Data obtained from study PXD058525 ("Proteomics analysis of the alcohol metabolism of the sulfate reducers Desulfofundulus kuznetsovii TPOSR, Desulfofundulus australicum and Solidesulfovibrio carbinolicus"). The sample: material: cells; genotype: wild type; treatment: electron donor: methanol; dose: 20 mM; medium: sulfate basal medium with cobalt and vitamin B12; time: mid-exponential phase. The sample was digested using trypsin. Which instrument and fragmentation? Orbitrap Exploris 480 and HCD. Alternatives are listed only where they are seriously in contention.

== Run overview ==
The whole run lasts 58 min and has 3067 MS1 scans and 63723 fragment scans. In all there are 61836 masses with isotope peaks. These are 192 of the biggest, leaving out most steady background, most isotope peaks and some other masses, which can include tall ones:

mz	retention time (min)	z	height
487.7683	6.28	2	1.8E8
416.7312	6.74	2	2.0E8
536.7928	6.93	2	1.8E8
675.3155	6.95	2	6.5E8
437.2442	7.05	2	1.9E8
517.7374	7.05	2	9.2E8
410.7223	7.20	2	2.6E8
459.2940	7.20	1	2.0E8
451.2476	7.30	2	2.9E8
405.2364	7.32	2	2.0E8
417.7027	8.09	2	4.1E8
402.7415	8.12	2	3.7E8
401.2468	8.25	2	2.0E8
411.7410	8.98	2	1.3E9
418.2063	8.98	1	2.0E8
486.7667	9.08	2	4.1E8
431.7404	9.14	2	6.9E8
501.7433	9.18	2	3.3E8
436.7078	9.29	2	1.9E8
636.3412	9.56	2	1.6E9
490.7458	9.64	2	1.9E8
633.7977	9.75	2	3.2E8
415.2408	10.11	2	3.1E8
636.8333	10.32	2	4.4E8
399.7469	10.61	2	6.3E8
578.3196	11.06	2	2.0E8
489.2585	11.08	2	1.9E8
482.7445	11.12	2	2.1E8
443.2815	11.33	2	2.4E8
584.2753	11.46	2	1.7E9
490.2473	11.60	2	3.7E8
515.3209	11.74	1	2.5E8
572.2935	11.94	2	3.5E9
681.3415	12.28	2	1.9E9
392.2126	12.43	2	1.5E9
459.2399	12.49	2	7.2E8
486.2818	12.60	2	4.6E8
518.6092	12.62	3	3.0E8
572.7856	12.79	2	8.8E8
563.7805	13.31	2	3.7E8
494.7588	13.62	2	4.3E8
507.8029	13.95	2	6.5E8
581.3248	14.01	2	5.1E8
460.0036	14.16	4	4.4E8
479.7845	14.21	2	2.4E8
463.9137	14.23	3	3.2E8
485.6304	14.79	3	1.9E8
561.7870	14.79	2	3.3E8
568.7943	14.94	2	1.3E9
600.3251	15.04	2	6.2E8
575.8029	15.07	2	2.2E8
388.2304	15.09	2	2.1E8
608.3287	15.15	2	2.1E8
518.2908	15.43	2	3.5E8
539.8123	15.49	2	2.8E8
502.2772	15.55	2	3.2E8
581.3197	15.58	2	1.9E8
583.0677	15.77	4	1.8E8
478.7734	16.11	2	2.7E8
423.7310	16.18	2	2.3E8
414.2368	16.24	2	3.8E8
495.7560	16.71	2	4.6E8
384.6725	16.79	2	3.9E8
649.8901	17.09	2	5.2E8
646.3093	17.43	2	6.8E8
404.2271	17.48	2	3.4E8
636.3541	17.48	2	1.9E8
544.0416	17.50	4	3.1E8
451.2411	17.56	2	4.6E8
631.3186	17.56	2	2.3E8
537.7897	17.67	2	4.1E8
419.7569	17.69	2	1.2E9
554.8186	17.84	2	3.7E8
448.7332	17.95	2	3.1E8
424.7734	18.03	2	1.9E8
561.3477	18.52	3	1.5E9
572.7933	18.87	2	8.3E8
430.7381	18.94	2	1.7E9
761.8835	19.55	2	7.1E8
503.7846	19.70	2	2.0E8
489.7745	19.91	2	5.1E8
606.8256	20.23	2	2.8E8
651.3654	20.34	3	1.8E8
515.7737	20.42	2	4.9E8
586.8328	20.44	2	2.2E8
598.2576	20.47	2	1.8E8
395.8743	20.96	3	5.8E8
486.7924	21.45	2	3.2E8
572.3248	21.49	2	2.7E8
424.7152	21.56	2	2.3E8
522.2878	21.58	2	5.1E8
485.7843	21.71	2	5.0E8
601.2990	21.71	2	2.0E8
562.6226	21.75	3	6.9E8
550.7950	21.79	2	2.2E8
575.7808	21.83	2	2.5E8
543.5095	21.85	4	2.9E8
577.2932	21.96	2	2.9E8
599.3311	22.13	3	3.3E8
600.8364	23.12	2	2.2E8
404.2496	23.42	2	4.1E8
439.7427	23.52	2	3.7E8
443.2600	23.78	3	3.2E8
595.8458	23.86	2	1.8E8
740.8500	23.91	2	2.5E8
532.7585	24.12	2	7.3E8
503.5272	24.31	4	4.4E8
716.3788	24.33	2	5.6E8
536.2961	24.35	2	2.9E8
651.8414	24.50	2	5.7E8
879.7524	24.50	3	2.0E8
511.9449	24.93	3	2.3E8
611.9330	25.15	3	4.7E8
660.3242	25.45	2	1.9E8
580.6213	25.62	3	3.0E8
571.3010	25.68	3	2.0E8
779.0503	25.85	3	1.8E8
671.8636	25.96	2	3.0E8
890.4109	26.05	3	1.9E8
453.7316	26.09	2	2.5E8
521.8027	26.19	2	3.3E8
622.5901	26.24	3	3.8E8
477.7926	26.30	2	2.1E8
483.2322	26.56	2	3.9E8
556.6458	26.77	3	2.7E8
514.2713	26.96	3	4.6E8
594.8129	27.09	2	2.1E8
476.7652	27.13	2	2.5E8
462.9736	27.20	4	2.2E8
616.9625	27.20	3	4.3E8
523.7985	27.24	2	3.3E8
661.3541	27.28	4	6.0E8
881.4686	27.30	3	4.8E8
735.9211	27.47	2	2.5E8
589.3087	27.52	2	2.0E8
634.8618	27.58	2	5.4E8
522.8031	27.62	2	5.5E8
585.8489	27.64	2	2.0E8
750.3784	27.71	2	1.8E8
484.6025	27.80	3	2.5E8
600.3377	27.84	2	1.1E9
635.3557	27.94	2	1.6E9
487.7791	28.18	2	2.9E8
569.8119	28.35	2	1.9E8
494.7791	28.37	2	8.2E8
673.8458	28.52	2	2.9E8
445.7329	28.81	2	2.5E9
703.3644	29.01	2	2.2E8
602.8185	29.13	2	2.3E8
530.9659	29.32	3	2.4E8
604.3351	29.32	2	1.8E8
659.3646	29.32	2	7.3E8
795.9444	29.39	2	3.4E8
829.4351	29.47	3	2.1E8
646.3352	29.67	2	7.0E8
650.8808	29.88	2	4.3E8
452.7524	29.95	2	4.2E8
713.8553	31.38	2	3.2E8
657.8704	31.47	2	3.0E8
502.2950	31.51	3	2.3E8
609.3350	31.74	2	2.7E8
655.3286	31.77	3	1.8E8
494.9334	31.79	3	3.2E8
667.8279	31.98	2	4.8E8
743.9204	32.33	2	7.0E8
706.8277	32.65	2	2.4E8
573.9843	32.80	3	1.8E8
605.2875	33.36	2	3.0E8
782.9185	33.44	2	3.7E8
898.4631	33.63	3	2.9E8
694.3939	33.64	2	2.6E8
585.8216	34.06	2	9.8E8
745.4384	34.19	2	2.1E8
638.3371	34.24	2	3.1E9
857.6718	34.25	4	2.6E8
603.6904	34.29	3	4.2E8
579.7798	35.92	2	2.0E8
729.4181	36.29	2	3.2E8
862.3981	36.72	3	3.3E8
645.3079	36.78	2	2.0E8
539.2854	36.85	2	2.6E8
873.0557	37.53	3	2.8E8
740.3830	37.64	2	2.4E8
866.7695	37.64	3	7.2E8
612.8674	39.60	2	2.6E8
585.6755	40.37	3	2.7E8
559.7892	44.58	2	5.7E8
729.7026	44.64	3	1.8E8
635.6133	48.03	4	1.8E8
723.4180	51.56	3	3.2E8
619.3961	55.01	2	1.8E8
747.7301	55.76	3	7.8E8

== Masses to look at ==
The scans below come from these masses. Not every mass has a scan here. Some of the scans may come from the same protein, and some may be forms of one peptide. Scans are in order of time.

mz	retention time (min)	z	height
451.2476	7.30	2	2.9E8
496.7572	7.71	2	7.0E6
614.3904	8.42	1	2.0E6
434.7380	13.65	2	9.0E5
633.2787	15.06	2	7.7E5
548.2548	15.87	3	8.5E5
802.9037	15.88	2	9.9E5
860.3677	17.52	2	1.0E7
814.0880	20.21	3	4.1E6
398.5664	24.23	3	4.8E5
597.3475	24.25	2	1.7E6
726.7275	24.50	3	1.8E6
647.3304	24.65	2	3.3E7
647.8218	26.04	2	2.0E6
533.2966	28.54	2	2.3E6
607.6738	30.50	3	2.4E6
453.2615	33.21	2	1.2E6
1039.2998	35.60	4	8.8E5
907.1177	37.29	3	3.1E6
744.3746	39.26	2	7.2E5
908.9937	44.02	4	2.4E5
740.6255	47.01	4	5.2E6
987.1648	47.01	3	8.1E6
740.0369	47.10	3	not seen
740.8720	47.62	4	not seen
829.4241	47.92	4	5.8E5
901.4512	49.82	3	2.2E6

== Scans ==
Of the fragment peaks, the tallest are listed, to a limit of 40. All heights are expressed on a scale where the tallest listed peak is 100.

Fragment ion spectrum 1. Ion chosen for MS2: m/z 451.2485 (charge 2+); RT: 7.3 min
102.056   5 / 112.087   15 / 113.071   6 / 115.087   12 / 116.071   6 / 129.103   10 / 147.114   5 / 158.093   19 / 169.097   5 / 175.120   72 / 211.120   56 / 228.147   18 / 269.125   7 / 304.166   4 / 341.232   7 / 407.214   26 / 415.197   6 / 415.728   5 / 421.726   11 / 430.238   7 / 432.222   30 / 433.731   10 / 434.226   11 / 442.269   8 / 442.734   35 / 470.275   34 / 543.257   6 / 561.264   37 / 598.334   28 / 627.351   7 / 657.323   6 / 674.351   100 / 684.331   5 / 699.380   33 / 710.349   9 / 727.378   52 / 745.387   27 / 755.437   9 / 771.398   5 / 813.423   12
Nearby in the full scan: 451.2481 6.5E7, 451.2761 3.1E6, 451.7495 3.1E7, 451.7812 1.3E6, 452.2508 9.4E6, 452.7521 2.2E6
Call: ARLEQER
Est. probability: 0.99
Fragment ions: {"imm E": 102.06, "imm R-NH3": 112.09, "y1-NH3": 158.09, "y1": 175.12, "b2-NH3": 211.12, "b2": 228.15, "y2": 304.17, "b3": 341.23, "y6-NH3^2": 407.21, "y3-NH3": 415.20, "y6^2": 415.73, "y3": 432.22, "precursor-NH3^2": 442.73, "b4": 470.28, "y4-H2O": 543.26, "y4": 561.26, "b5": 598.33, "y5-NH3": 657.32, "y5": 674.35, "a6": 699.38, "b6-NH3": 710.35, "b6": 727.38, "y6-NH3": 813.42}

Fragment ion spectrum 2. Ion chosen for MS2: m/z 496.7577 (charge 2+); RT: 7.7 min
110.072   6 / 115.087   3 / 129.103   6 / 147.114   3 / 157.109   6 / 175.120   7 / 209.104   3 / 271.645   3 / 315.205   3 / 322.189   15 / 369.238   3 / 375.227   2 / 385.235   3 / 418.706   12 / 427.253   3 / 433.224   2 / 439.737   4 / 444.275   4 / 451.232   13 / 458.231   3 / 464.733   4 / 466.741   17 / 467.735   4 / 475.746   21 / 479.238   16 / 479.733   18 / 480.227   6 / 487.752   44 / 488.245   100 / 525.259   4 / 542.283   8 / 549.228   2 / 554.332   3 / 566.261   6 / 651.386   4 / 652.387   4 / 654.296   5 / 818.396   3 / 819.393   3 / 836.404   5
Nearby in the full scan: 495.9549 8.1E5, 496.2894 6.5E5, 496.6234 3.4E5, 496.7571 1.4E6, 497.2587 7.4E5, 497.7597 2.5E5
Call: NRRDEFR
Est. probability: 0.99
Fragment ions: {"y1-H2O": 157.11, "y1": 175.12, "b4^2": 271.65, "y2": 322.19, "b3": 427.25, "y3-H2O": 433.22, "y6^2": 439.74, "y3": 451.23, "precursor-H2O^2": 487.75, "precursor-NH3^2": 488.25, "b4-NH3": 525.26, "b4": 542.28, "y4-NH3": 549.23, "y4": 566.26, "b5-NH3": 654.30, "b6": 818.40}

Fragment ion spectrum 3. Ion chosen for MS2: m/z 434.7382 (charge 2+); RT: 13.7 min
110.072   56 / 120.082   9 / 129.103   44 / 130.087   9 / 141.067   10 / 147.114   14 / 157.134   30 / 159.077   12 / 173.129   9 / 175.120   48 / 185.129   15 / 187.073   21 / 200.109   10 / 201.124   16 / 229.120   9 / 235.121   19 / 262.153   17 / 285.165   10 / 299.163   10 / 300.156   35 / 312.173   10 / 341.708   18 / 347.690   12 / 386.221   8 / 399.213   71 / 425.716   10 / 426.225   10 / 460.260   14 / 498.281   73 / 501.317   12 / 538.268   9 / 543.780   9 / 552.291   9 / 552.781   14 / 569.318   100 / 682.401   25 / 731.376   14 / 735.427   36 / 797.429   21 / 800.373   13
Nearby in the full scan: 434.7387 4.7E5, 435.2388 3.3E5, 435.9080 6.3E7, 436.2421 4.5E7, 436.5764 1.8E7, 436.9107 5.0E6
Call: ADLAVHSR
Est. probability: 0.99
Fragment ions: {"imm H": 110.07, "internal LA-CO": 157.13, "a2": 159.08, "y1": 175.12, "internal LA": 185.13, "b2": 187.07, "internal DL-CO": 201.12, "internal DL": 229.12, "y2": 262.15, "y5^2": 285.17, "b3": 300.16, "y6^2": 341.71, "y3": 399.21, "precursor-NH3^2": 426.23, "y4": 498.28, "y5-NH3": 552.29, "y5": 569.32, "y6": 682.40, "y7": 797.43}

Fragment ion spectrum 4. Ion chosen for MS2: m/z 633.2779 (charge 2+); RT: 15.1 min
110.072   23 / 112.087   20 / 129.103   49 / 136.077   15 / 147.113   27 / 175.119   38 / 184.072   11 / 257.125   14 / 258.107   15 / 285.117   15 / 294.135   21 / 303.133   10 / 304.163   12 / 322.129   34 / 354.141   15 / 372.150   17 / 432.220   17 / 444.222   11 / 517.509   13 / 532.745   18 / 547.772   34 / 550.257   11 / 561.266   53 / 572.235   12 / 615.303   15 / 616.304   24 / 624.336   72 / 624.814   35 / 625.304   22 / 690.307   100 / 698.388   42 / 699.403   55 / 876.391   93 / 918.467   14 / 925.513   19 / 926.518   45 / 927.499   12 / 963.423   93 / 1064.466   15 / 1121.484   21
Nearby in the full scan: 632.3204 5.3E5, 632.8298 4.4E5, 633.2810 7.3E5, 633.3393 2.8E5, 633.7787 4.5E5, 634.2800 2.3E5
Call: GSGTSWEEQER
Est. probability: 0.99
Fragment ions: {"imm R-NH3": 112.09, "y1": 175.12, "b3-H2O": 184.07, "internal EQ": 258.11, "b4-H2O": 285.12, "b4": 303.13, "y2": 304.16, "b5-H2O": 372.15, "y3": 432.22, "y8^2": 532.75, "y4": 561.27, "y5": 690.31, "y6": 876.39, "y7": 963.42, "y8": 1064.47, "y9": 1121.48}

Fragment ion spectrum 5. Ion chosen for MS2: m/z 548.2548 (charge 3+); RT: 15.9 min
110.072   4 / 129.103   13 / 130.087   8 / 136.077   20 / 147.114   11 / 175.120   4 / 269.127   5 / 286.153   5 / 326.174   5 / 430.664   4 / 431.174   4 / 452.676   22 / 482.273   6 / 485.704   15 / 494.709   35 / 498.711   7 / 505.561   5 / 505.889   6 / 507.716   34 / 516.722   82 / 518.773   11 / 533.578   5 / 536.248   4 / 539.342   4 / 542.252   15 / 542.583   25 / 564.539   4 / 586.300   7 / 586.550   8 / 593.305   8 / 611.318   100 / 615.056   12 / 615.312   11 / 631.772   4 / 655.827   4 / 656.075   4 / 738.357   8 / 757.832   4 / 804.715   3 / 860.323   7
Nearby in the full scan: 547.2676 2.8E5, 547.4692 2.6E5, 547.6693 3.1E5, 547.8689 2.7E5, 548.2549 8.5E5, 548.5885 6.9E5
Call: ERPLDPGTSEAAYAK with a calcium ion in place of two protons (+37.947 Da) (unlocalised)
Est. probability: 0.40
Fragment ions: {"y1-H2O": 129.10, "y1-NH3": 130.09, "imm Y": 136.08, "y1": 147.11, "b2-NH3": 269.13, "b2": 286.15, "internal PLD": 326.17, "y8-NH3^2": 431.17, "internal RPLD": 482.27, "y10-H2O^2": 507.72, "y10^2": 516.72, "precursor-H2O^3": 542.25, "precursor-NH3^3": 542.58, "b5-H2O": 593.31, "b5": 611.32, "b12^2": 631.77}

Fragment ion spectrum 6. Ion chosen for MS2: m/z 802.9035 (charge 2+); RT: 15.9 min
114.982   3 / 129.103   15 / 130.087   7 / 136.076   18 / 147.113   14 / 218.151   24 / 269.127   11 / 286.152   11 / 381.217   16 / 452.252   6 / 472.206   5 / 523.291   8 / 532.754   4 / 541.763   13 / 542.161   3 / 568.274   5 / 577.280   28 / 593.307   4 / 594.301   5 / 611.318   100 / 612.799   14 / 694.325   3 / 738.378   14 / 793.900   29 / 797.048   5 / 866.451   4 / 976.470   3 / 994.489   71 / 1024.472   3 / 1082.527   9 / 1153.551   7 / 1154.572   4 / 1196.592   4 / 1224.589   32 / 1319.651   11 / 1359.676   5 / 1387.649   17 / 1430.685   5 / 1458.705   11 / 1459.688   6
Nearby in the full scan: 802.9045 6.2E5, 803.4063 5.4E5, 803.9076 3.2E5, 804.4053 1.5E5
Call: ERPLDPGTSEAAYAK
Est. probability: 0.99
Fragment ions: {"y1-H2O": 129.10, "y1-NH3": 130.09, "imm Y": 136.08, "y1": 147.11, "y2": 218.15, "b2-NH3": 269.13, "b2": 286.15, "y3": 381.22, "y4": 452.25, "internal PGTSE": 472.21, "y5": 523.29, "b10-H2O^2": 532.75, "b10^2": 541.76, "b11-H2O^2": 568.27, "b11^2": 577.28, "b5-H2O": 593.31, "b5": 611.32, "b12^2": 612.80, "b13^2": 694.33, "y14^2": 738.38, "precursor-H2O^2": 793.90, "b8": 866.45, "y10-H2O": 976.47, "y10": 994.49, "b10": 1082.53, "b11": 1153.55, "a12": 1196.59, "b12": 1224.59, "y13": 1319.65, "b13": 1387.65, "b14": 1458.71}

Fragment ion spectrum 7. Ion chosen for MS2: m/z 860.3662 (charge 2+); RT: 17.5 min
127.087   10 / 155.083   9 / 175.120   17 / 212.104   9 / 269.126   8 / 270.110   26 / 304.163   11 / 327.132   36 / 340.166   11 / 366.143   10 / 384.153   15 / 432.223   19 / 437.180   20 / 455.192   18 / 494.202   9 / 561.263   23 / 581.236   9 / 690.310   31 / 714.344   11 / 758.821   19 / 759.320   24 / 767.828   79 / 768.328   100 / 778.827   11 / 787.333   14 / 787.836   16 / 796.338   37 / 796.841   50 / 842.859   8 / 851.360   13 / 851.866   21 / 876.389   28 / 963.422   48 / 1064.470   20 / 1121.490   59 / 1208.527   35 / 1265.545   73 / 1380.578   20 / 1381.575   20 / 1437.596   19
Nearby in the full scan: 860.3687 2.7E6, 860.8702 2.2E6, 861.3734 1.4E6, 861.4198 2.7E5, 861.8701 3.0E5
Against scan 4, the neutral mass is about 454.18 Da heavier. Shared peaks include that scan's y2, y3, y4, y5, y6, y7, y8 and y9.
Call: AGGPGDGSGTSWEEQER
Est. probability: 0.99
Fragment ions: {"internal GP-CO": 127.09, "internal GP": 155.08, "y1": 175.12, "internal GGP": 212.10, "internal GGPG": 269.13, "internal PGD": 270.11, "y2": 304.16, "internal GPGD": 327.13, "b5": 340.17, "y3": 432.22, "b6-H2O": 437.18, "b6": 455.19, "b7-H2O": 494.20, "y4": 561.26, "b8-H2O": 581.24, "y5": 690.31, "y14-H2O^2": 758.82, "y14-NH3^2": 759.32, "y14^2": 767.83, "y14^2 13C": 768.33, "y15-H2O^2": 787.33, "y15-H2O^2 13C": 787.84, "y15^2": 796.34, "y15^2 13C": 796.84, "precursor-H2O^2": 851.36, "precursor-H2O^2 13C": 851.87, "y6": 876.39, "y7": 963.42, "y8": 1064.47, "y9": 1121.49, "y10": 1208.53, "y11": 1265.55, "y12": 1380.58, "y12 13C": 1381.58, "y13": 1437.60}

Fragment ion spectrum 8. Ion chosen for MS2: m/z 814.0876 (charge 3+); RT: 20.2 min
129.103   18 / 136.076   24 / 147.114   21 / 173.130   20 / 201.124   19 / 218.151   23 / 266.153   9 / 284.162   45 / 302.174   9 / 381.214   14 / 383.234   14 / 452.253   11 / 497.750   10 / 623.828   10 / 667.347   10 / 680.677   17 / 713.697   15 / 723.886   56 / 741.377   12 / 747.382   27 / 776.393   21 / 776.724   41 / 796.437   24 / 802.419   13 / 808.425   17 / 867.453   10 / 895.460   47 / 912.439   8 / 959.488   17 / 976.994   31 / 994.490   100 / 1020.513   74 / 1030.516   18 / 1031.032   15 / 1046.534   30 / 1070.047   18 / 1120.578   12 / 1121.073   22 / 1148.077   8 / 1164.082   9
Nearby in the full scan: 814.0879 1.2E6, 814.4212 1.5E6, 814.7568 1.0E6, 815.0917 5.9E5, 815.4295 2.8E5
Against scan 6, the neutral mass is about 835.45 Da heavier. The peaks in common include that scan's y1, y2, y3, y4 and y10. Moved by the same mass, divided by the ion's charge: that scan's b10^2 to 959.49 (b18^2 here), b12^2 to 1030.52 (b20^2 here).
Call: LSTVSYGKERPLDPGTSEAAYAK
Est. probability: 0.99
Fragment ions: {"y1-H2O": 129.10, "imm Y": 136.08, "y1": 147.11, "a2": 173.13, "b2": 201.12, "y2": 218.15, "b3-H2O": 284.16, "b3": 302.17, "y3": 381.21, "b4-H2O": 383.23, "y4": 452.25, "y10^2": 497.75, "y20^3": 713.70, "b13^2": 723.89, "y21^3": 747.38, "y22^3": 776.39, "y22^3 13C": 776.72, "y17^2": 895.46, "b18^2": 959.49, "y18^2": 976.99, "y10": 994.49, "y19^2": 1020.51, "b20^2": 1030.52, "y20^2": 1070.05, "y21^2": 1120.58, "y21^2 13C": 1121.07, "y22^2": 1164.08}

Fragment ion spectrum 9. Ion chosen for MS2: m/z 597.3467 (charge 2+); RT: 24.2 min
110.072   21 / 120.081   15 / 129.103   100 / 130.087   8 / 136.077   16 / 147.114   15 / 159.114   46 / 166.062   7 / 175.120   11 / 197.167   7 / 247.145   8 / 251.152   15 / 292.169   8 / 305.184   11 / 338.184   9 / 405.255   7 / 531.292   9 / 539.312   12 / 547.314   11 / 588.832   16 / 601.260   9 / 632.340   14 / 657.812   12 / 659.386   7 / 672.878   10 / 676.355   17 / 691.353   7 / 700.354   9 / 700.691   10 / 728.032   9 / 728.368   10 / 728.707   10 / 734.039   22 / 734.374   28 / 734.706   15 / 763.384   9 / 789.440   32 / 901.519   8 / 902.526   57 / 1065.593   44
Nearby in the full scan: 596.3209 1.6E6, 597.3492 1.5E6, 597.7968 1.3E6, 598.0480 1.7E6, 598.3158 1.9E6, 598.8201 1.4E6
Call: KYLLELEGTK
Est. probability: 0.99
Fragment ions: {"y1-H2O": 129.10, "y1-NH3": 130.09, "imm Y": 136.08, "y1": 147.11, "b2": 292.17, "y3": 305.18, "b3": 405.26, "y5": 547.31, "precursor-NH3^2": 588.83, "y6": 676.36, "y7": 789.44, "y8": 902.53, "y9": 1065.59}

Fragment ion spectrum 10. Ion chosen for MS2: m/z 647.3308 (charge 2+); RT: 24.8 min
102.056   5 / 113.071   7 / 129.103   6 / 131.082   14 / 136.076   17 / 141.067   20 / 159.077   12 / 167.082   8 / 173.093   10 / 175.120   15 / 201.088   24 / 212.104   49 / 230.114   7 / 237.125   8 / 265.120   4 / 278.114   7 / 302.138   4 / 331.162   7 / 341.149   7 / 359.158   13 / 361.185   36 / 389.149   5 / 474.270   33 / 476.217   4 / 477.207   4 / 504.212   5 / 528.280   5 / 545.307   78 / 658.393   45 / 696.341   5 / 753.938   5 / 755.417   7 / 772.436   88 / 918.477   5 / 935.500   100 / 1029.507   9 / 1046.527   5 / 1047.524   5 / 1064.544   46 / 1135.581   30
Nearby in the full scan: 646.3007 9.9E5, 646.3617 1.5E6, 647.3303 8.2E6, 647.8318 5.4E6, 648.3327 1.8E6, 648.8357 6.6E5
Call: GTAEYNLALGER
Est. probability: 0.99
Fragment ions: {"imm E": 102.06, "a2": 131.08, "imm Y": 136.08, "b2-H2O": 141.07, "b2": 159.08, "internal TA": 173.09, "y1": 175.12, "internal AE": 201.09, "b3-H2O": 212.10, "b3": 230.11, "internal YN": 278.11, "internal TAE": 302.14, "a4": 331.16, "b4-H2O": 341.15, "b4": 359.16, "y3": 361.19, "y4": 474.27, "b5-H2O": 504.21, "y5-NH3": 528.28, "y5": 545.31, "y6": 658.39, "y7": 772.44, "y8-NH3": 918.48, "y8": 935.50, "y9-H2O": 1046.53, "y9-NH3": 1047.52, "y9": 1064.54, "y10": 1135.58}

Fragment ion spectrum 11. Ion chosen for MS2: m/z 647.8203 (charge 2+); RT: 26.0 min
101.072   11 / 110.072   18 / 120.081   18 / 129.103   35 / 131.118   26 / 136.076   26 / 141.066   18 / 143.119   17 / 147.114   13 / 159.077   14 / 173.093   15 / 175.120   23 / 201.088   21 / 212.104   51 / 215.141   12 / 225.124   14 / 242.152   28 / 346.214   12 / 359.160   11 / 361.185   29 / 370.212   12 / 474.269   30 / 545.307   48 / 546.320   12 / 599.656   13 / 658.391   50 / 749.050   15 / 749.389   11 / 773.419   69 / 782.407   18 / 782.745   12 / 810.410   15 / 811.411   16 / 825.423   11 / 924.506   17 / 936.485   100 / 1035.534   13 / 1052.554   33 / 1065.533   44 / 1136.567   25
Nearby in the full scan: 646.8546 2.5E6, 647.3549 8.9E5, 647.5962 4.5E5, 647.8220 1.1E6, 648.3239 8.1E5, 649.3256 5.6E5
Compared with scan 10, the neutral mass is about 0.98 Da heavier. The peaks in common include that scan's b2, b4, y1, y3, y4, y5 and y6. Moved by the same mass: scan 10's y7 to 773.42, y8 to 936.49, y9 to 1065.53, y10 to 1136.57.
Call: GTAEYN[Deamidated]LALGER
Est. probability: 0.99
Fragment ions: {"imm Y": 136.08, "b2-H2O": 141.07, "b2": 159.08, "internal TA": 173.09, "y1": 175.12, "internal AE": 201.09, "b3-H2O": 212.10, "internal ALG": 242.15, "b4": 359.16, "y3": 361.19, "y4": 474.27, "y5": 545.31, "y6": 658.39, "y7": 773.42, "y8": 936.49, "y9": 1065.53, "y10": 1136.57}

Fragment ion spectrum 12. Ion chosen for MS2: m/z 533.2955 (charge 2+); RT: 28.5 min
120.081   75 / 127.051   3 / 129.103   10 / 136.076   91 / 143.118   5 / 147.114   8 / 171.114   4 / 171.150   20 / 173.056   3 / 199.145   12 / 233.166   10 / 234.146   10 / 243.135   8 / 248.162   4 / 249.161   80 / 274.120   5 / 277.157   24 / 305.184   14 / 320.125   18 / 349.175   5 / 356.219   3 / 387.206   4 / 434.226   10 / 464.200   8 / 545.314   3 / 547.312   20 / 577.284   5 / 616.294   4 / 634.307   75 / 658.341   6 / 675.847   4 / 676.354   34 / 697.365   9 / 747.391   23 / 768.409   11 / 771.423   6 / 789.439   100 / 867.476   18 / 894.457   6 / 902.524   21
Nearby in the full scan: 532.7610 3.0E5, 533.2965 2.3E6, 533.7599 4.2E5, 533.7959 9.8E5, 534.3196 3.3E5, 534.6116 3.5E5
Relative to scan 9, the neutral mass is about 128.10 Da lighter. Recurring here: that scan's y1, y3, y5, y6, y7 and y8. Moved by the same mass: scan 9's b3 to 277.16 (b2 here).
Call: YLLELEGTK
Est. probability: 0.99
Fragment ions: {"y1-H2O": 129.10, "imm Y": 136.08, "y1": 147.11, "internal LE": 243.14, "y2": 248.16, "a2": 249.16, "b2": 277.16, "y3": 305.18, "internal LLE": 356.22, "y4": 434.23, "y5": 547.31, "y6-H2O": 658.34, "y6": 676.35, "y7-H2O": 771.42, "y7": 789.44, "y8": 902.52}
Another precursor seems to contribute: GDFLGLDDSK (2+), giving b2 173.06, y2 234.15, b3 320.13, y3 349.18, y4 464.20, y5 577.28, y6 634.31, y7 747.39, y8 894.46

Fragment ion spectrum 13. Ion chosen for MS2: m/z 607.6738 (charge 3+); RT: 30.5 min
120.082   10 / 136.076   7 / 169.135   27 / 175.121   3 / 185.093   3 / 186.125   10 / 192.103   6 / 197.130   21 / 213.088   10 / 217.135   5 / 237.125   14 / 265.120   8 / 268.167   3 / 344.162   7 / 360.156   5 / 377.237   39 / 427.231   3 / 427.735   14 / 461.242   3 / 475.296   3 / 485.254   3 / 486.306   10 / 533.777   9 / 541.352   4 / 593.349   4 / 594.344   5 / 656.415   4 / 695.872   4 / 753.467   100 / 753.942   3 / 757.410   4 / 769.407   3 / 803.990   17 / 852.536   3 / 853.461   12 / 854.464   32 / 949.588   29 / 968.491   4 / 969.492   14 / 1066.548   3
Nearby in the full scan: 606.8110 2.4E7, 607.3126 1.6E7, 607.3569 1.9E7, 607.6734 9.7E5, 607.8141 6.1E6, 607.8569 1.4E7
Call: IGIFGGTFNPVHVAHVR
Est. probability: 0.90
Fragment ions: {"imm F": 120.08, "y1": 175.12, "y13^2": 695.87, "y14^2": 769.41, "y16^2": 854.46}
Another precursor seems to contribute: YTPVPGIPTLR (2+), giving b2 265.12, b4 461.24, y4 486.31, y7 753.47, y8 852.54, y9 949.59

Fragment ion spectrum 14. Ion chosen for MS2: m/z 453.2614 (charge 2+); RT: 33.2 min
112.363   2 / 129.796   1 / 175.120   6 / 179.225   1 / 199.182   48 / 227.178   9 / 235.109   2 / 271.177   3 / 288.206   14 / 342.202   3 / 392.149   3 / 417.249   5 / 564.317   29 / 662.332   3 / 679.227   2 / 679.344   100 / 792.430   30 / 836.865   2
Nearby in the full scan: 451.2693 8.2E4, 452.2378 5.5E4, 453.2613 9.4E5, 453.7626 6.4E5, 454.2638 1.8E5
Call: LLDFELR
Est. probability: 0.99
Fragment ions: {"y1": 175.12, "a2": 199.18, "b2": 227.18, "y2-NH3": 271.18, "y2": 288.21, "b3": 342.20, "internal DFE": 392.15, "y3": 417.25, "y4": 564.32, "y5": 679.34, "y6": 792.43}

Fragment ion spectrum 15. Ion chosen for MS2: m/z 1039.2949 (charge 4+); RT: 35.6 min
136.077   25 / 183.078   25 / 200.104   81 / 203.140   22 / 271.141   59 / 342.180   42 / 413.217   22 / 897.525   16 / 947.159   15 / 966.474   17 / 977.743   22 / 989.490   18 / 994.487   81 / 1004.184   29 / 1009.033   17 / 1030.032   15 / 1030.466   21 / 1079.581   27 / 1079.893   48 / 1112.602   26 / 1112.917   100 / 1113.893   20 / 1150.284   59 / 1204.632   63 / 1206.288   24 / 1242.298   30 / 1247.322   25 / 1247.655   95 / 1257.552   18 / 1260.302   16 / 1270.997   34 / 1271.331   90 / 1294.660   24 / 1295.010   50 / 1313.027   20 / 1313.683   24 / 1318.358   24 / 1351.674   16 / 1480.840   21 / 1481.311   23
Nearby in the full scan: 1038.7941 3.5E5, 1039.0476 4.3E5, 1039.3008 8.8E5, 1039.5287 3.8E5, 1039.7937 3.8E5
Call: AQAAAQYLVNLGIGADRLSTVSYGKERPLDPGTSEAAYAK isolated at M+2
Est. probability: 0.35
Alternatives: AQAAAQYLVN[Deamidated]LGIGADRLSTVSYGKERPLDPGTSEAAYAK isolated at M+1 0.20
A deamidated peptide is hard to tell from a heavier isotope of the unmodified one.
Fragment ions for the first candidate: {"imm Y": 136.08, "b2-NH3": 183.08, "b2": 200.10, "b3": 271.14, "b4": 342.18, "b5": 413.22, "y27^3": 947.16, "y10": 994.49, "y33^3": 1150.28, "y34^3": 1204.63, "y35^3": 1247.32, "y35^3 13C": 1247.66, "y36^3": 1271.00, "y36^3 13C": 1271.33, "y38^3": 1318.36}

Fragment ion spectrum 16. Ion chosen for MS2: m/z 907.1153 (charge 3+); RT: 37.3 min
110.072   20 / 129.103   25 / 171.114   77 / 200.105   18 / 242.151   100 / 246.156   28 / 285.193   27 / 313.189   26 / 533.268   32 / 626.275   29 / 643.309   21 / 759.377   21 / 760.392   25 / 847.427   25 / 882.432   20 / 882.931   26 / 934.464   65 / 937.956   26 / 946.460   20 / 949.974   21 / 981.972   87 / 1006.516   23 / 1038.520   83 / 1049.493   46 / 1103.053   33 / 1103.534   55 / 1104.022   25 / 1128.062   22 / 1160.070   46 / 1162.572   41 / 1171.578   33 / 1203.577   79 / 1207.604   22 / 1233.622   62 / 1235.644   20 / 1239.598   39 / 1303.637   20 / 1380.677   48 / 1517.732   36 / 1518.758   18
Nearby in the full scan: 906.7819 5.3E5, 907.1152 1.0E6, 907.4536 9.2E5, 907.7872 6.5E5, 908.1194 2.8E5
Call: LGAASNELAQM[Oxidation]VHFALDSSNLSAEAR isolated at M+1
Est. probability: 0.99
Fragment ions: {"imm H": 110.07, "b2": 171.11, "internal AQ": 200.11, "b3": 242.15, "y2": 246.16, "a4": 285.19, "b4": 313.19, "y5": 533.27, "b7-NH3": 626.28, "b7": 643.31, "y14^2": 759.38, "y7": 760.39, "y8": 847.43, "y16^2": 882.43, "y16^2 13C": 882.93, "y9": 934.46, "y17-NH3^2": 937.96, "y17^2": 946.46, "y18-CH4SO^2": 949.97, "y18^2": 981.97, "y19-CH4SO^2": 1006.52, "y19^2": 1038.52, "y10": 1049.49, "y20^2": 1103.05, "b22-H2O^2": 1128.06, "y21^2": 1160.07, "y11": 1162.57, "y22-CH4SO^2": 1171.58, "y22^2": 1203.58, "y12": 1233.62, "y13": 1380.68, "y14": 1517.73}

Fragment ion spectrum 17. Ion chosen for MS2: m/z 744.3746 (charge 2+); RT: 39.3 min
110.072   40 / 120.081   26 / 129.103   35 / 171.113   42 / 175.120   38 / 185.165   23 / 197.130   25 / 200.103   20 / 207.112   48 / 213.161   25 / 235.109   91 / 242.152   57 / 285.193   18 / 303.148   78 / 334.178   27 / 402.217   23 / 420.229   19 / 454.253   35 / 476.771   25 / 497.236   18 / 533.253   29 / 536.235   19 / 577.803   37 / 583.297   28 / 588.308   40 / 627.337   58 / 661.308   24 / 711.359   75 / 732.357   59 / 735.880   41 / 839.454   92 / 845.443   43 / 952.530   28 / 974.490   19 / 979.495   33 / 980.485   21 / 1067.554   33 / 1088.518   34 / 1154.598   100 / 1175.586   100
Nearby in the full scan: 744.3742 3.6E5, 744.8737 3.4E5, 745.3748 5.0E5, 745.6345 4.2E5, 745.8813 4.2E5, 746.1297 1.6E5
Call: LGAASNELAQMVHF
Est. probability: 0.99
Fragment ions: {"imm H": 110.07, "imm F": 120.08, "b2": 171.11, "internal GAA": 200.10, "b3": 242.15, "y2": 303.15, "y3": 402.22, "b6-NH3": 497.24, "y4": 533.25, "y5": 661.31, "y6": 732.36, "y7": 845.44, "y8": 974.49, "y9": 1088.52}

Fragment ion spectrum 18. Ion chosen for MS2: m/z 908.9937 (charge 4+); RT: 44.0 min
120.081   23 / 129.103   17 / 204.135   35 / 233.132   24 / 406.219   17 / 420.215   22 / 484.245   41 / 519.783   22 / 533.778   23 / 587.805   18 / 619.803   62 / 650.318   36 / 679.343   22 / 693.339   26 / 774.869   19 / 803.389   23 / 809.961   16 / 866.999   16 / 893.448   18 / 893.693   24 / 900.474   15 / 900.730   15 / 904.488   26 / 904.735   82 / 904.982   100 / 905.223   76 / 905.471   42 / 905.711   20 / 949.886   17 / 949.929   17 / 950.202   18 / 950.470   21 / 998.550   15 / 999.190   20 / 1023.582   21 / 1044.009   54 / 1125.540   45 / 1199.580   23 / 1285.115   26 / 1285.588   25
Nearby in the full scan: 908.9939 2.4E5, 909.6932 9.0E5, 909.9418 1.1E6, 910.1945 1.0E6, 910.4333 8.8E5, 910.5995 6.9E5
Call: unidentified

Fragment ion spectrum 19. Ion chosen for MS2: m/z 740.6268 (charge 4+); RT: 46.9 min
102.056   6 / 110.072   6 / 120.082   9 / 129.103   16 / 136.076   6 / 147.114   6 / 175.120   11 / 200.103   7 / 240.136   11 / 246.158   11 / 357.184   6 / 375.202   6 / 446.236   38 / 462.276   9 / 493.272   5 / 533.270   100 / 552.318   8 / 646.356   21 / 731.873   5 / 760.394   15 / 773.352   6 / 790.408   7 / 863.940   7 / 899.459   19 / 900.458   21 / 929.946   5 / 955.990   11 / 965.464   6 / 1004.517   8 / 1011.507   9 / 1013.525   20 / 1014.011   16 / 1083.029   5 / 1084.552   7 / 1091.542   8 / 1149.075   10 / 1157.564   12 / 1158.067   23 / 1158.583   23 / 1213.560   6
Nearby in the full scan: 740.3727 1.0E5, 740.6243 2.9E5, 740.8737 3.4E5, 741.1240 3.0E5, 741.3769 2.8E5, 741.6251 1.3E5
Call: EKLGAASNELAQMVHFALDSSNLSAEAR
Est. probability: 0.99
Fragment ions: {"a1": 102.06, "imm H": 110.07, "imm F": 120.08, "y1": 175.12, "internal AQ": 200.10, "b2-H2O": 240.14, "y2": 246.16, "y3-H2O": 357.18, "y3": 375.20, "y4": 446.24, "y5": 533.27, "b6-H2O": 552.32, "y6": 646.36, "y7": 760.39, "b15^2": 790.41, "b16^2": 863.94, "b17^2": 899.46, "b9": 900.46, "y17-NH3^2": 929.95, "b18^2": 955.99, "y18-NH3^2": 965.46, "b19-H2O^2": 1004.52, "b10": 1013.53, "b11": 1084.55, "b21-H2O^2": 1091.54, "b22^2": 1157.56, "b22^2 13C": 1158.07}

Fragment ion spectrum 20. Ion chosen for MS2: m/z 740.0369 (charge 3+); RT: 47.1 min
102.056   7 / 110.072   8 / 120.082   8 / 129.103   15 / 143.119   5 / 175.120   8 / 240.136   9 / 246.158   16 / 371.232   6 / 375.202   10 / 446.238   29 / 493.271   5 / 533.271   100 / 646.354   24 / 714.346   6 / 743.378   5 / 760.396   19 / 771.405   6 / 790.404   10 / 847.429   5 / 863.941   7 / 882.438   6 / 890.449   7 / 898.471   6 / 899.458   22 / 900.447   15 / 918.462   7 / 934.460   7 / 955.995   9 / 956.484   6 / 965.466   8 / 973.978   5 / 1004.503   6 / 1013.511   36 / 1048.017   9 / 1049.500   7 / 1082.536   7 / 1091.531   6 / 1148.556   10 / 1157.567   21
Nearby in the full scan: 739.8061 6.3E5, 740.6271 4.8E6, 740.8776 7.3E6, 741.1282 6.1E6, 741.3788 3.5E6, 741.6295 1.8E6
Relative to scan 19, the neutral mass is about 741.39 Da lighter. Shared peaks include scan 19's b9, b15^2, b16^2, b17^2 and b18^2.
Call: EKLGAASNELAQMVHFALDSS
Est. probability: 0.90
Fragment ions: {"a1": 102.06, "imm H": 110.07, "imm F": 120.08, "b2-H2O": 240.14, "b3": 371.23, "b8": 771.41, "b15^2": 790.40, "b16^2": 863.94, "b9-H2O": 882.44, "b17-H2O^2": 890.45, "b17^2": 899.46, "b9": 900.45, "b18^2": 956.00, "b19-H2O^2": 1004.50, "b19^2": 1013.51, "b20-H2O^2": 1048.02}

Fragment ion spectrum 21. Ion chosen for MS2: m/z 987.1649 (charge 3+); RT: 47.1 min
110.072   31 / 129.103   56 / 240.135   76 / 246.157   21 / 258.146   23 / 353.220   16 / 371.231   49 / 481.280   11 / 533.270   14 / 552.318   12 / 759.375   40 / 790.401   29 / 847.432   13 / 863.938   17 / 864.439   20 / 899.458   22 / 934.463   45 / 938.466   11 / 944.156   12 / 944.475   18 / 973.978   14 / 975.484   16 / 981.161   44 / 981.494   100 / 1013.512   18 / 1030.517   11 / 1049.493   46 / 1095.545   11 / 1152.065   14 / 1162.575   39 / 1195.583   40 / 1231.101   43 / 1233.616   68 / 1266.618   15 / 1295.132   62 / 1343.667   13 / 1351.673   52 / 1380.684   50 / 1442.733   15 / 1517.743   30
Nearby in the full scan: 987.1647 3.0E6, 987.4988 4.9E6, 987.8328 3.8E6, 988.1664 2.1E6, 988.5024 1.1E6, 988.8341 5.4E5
Same neutral mass as scan 19, at another charge and at about the same time. Shared peaks include scan 19's b15^2, b16^2, b17^2, y2 and y5.
Call: EKLGAASNELAQMVHFALDSSNLSAEAR
Est. probability: 0.99
Fragment ions: {"imm H": 110.07, "b2-H2O": 240.14, "y2": 246.16, "b2": 258.15, "b3-H2O": 353.22, "b3": 371.23, "b5-H2O": 481.28, "y5": 533.27, "b6-H2O": 552.32, "y14^2": 759.38, "b15^2": 790.40, "y8": 847.43, "b16^2": 863.94, "b16^2 13C": 864.44, "b17^2": 899.46, "y9": 934.46, "y17^2": 938.47, "y18^2": 973.98, "precursor-H2O^3": 981.16, "precursor-NH3^3": 981.49, "b19^2": 1013.51, "y19^2": 1030.52, "y10": 1049.49, "y21^2": 1152.07, "y11": 1162.58, "y22^2": 1195.58, "y23^2": 1231.10, "y12": 1233.62, "y24^2": 1266.62, "y25^2": 1295.13, "b13": 1343.67, "y26^2": 1351.67, "y13": 1380.68, "b14": 1442.73, "y14": 1517.74}

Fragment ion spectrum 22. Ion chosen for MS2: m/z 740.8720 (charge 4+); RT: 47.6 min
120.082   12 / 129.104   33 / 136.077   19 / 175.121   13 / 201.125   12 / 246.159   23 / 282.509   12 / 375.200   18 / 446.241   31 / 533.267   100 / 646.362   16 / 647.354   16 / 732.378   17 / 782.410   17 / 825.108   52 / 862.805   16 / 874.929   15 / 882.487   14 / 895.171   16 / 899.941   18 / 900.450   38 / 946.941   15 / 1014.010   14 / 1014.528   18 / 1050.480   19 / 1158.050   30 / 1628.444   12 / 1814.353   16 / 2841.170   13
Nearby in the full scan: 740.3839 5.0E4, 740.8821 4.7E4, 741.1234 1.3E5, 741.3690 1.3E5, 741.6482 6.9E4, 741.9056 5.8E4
Compared with scan 19, the neutral mass is about 0.98 Da heavier. Shared peaks include scan 19's b9, y1, y2, y3, y4, y5 and y6. Moved by the same mass, divided by the ion's charge: scan 19's b22^2 to 1158.05.
Call: EKLGAASNELAQMVHFALDSSN[Deamidated]LSAEAR
Est. probability: 0.70
Fragment ions: {"imm F": 120.08, "y1": 175.12, "internal LS": 201.13, "y2": 246.16, "y3": 375.20, "y4": 446.24, "y5": 533.27, "y6": 646.36, "y16^2": 874.93, "b9": 900.45, "y10": 1050.48, "b22^2": 1158.05}

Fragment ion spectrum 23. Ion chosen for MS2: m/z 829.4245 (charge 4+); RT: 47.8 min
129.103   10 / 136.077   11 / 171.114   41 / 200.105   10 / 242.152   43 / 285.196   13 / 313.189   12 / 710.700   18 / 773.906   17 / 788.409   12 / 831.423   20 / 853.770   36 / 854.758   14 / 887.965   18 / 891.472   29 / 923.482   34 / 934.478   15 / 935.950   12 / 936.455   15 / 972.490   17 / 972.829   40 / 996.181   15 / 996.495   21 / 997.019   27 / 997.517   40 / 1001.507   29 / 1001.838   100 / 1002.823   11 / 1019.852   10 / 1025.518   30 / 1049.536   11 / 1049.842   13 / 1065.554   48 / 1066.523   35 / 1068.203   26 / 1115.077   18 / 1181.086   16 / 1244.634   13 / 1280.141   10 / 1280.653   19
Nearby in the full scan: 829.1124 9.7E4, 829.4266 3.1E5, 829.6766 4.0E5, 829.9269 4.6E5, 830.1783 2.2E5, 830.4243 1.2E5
Call: LGAASNELAQMVHFALDSSNLSAEARQNLTR
Est. probability: 0.99
Fragment ions: {"b2": 171.11, "internal AQ": 200.11, "b3": 242.15, "a4": 285.20, "b4": 313.19, "y19^3": 710.70, "y14^2": 773.91, "y15^2": 831.42, "y23^3": 853.77, "y16^2": 887.97, "y24^3": 891.47, "y17^2": 923.48, "y25^3": 934.48, "y26^3": 972.49, "y26^3 13C": 972.83, "y18^2": 997.02, "y18^2 13C": 997.52, "y27^3": 1001.51, "y27^3 13C": 1001.84, "y19^2": 1065.55, "y20^2": 1115.08, "y22^2": 1244.63, "y23^2": 1280.14, "y23^2 13C": 1280.65}

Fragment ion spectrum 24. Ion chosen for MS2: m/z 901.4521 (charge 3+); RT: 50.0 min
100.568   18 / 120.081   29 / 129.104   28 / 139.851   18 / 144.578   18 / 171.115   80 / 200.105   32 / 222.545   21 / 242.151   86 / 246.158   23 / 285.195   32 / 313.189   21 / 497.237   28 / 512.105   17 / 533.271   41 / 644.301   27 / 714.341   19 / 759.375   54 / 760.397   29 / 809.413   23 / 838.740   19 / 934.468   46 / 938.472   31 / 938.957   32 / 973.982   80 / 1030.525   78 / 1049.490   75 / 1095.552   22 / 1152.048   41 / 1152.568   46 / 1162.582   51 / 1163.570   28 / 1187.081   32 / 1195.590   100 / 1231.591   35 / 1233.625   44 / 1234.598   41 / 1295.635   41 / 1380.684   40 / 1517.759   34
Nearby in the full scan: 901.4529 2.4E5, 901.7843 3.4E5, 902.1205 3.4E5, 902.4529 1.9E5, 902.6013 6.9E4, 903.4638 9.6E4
Against scan 21, the neutral mass is about 257.14 Da lighter. Recurring here: that scan's y13, y14, y14^2, y17^2, y18^2, y19^2, y21^2 and y22^2.
Call: LGAASNELAQMVHFALDSSNLSAEAR
Est. probability: 0.99
Fragment ions: {"imm F": 120.08, "b2": 171.12, "internal AQ": 200.11, "b3": 242.15, "y2": 246.16, "a4": 285.20, "b4": 313.19, "b6-NH3": 497.24, "y5": 533.27, "y14^2": 759.38, "y7": 760.40, "b9-H2O": 809.41, "y9": 934.47, "y17^2": 938.47, "y18^2": 973.98, "y19^2": 1030.53, "y10": 1049.49, "y21^2": 1152.05, "y11": 1162.58, "y22-NH3^2": 1187.08, "y22^2": 1195.59, "y12": 1233.63, "y13": 1380.68, "y14": 1517.76}

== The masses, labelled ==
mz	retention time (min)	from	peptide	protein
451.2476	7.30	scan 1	ARLEQER	pal
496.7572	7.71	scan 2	NRRDEFR	pal
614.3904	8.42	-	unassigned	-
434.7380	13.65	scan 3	ADLAVHSR	nadD
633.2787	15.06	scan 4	GSGTSWEEQER	pal
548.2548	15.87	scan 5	ERPLDPGTSEAAYAK, carrying a calcium ion in place of two protons (+37.947 Da) at an undetermined site (only a guess)	pal, if the peptide is right
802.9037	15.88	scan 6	ERPLDPGTSEAAYAK	pal
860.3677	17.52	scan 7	AGGPGDGSGTSWEEQER	pal
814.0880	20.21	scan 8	LSTVSYGKERPLDPGTSEAAYAK	pal
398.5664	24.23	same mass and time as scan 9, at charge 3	KYLLELEGTK	methylated-DNA--[protein]-cysteine S-methyltransferase (A0A4V0YR97)
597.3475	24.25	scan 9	KYLLELEGTK	methylated-DNA--[protein]-cysteine S-methyltransferase (A0A4V0YR97)
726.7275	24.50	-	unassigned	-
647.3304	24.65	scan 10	GTAEYNLALGER	pal
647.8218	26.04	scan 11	GTAEYN[Deamidated]LALGER	pal
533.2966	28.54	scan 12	YLLELEGTK	methylated-DNA--[protein]-cysteine S-methyltransferase (A0A4V0YR97)
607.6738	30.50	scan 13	IGIFGGTFNPVHVAHVR	nadD
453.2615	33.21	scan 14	LLDFELR	nadD
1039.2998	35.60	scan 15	AQAAAQYLVNLGIGADRLSTVSYGKERPLDPGTSEAAYAK isolated at M+2 (only a guess)	pal, if the peptide is right
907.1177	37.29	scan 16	LGAASNELAQM[Oxidation]VHFALDSSNLSAEAR isolated at M+1	pal
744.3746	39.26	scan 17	LGAASNELAQMVHF	pal
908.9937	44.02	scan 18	unassigned	-
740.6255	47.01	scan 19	EKLGAASNELAQMVHFALDSSNLSAEAR	pal
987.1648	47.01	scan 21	EKLGAASNELAQMVHFALDSSNLSAEAR	pal
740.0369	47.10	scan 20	EKLGAASNELAQMVHFALDSS	pal
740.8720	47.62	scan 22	EKLGAASNELAQMVHFALDSSN[Deamidated]LSAEAR (uncertain)	pal, if the peptide is right
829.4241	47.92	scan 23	LGAASNELAQMVHFALDSSNLSAEARQNLTR	pal
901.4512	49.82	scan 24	LGAASNELAQMVHFALDSSNLSAEAR	pal

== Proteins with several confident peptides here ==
- Scans 1, 2, 4, 6, 7, 8, 10, 11, 16, 17, 19, 20, 21, 23 and 24: 12 peptides of Peptidoglycan-associated lipoprotein (pal, A0A4V0YR22, Solidesulfovibrio carbinolicus). These scans cover residues 27-50, 54-86, 109-120 and 139-168 of its 171 residues. Scans 5, 15 and 22 may belong here too.
- Scans 3, 13 and 14: 3 peptides of Probable nicotinate-nucleotide adenylyltransferase (nadD, A0A4P6HKE0, Solidesulfovibrio carbinolicus). These scans cover residues 6-22, 52-58 and 128-135 of its 227 residues.
- Scans 9 and 12: 2 peptides of methylated-DNA--[protein]-cysteine S-methyltransferase (C3Y92_18080, A0A4V0YR97, Solidesulfovibrio carbinolicus). These scans cover residues 148-157 of its 157 residues.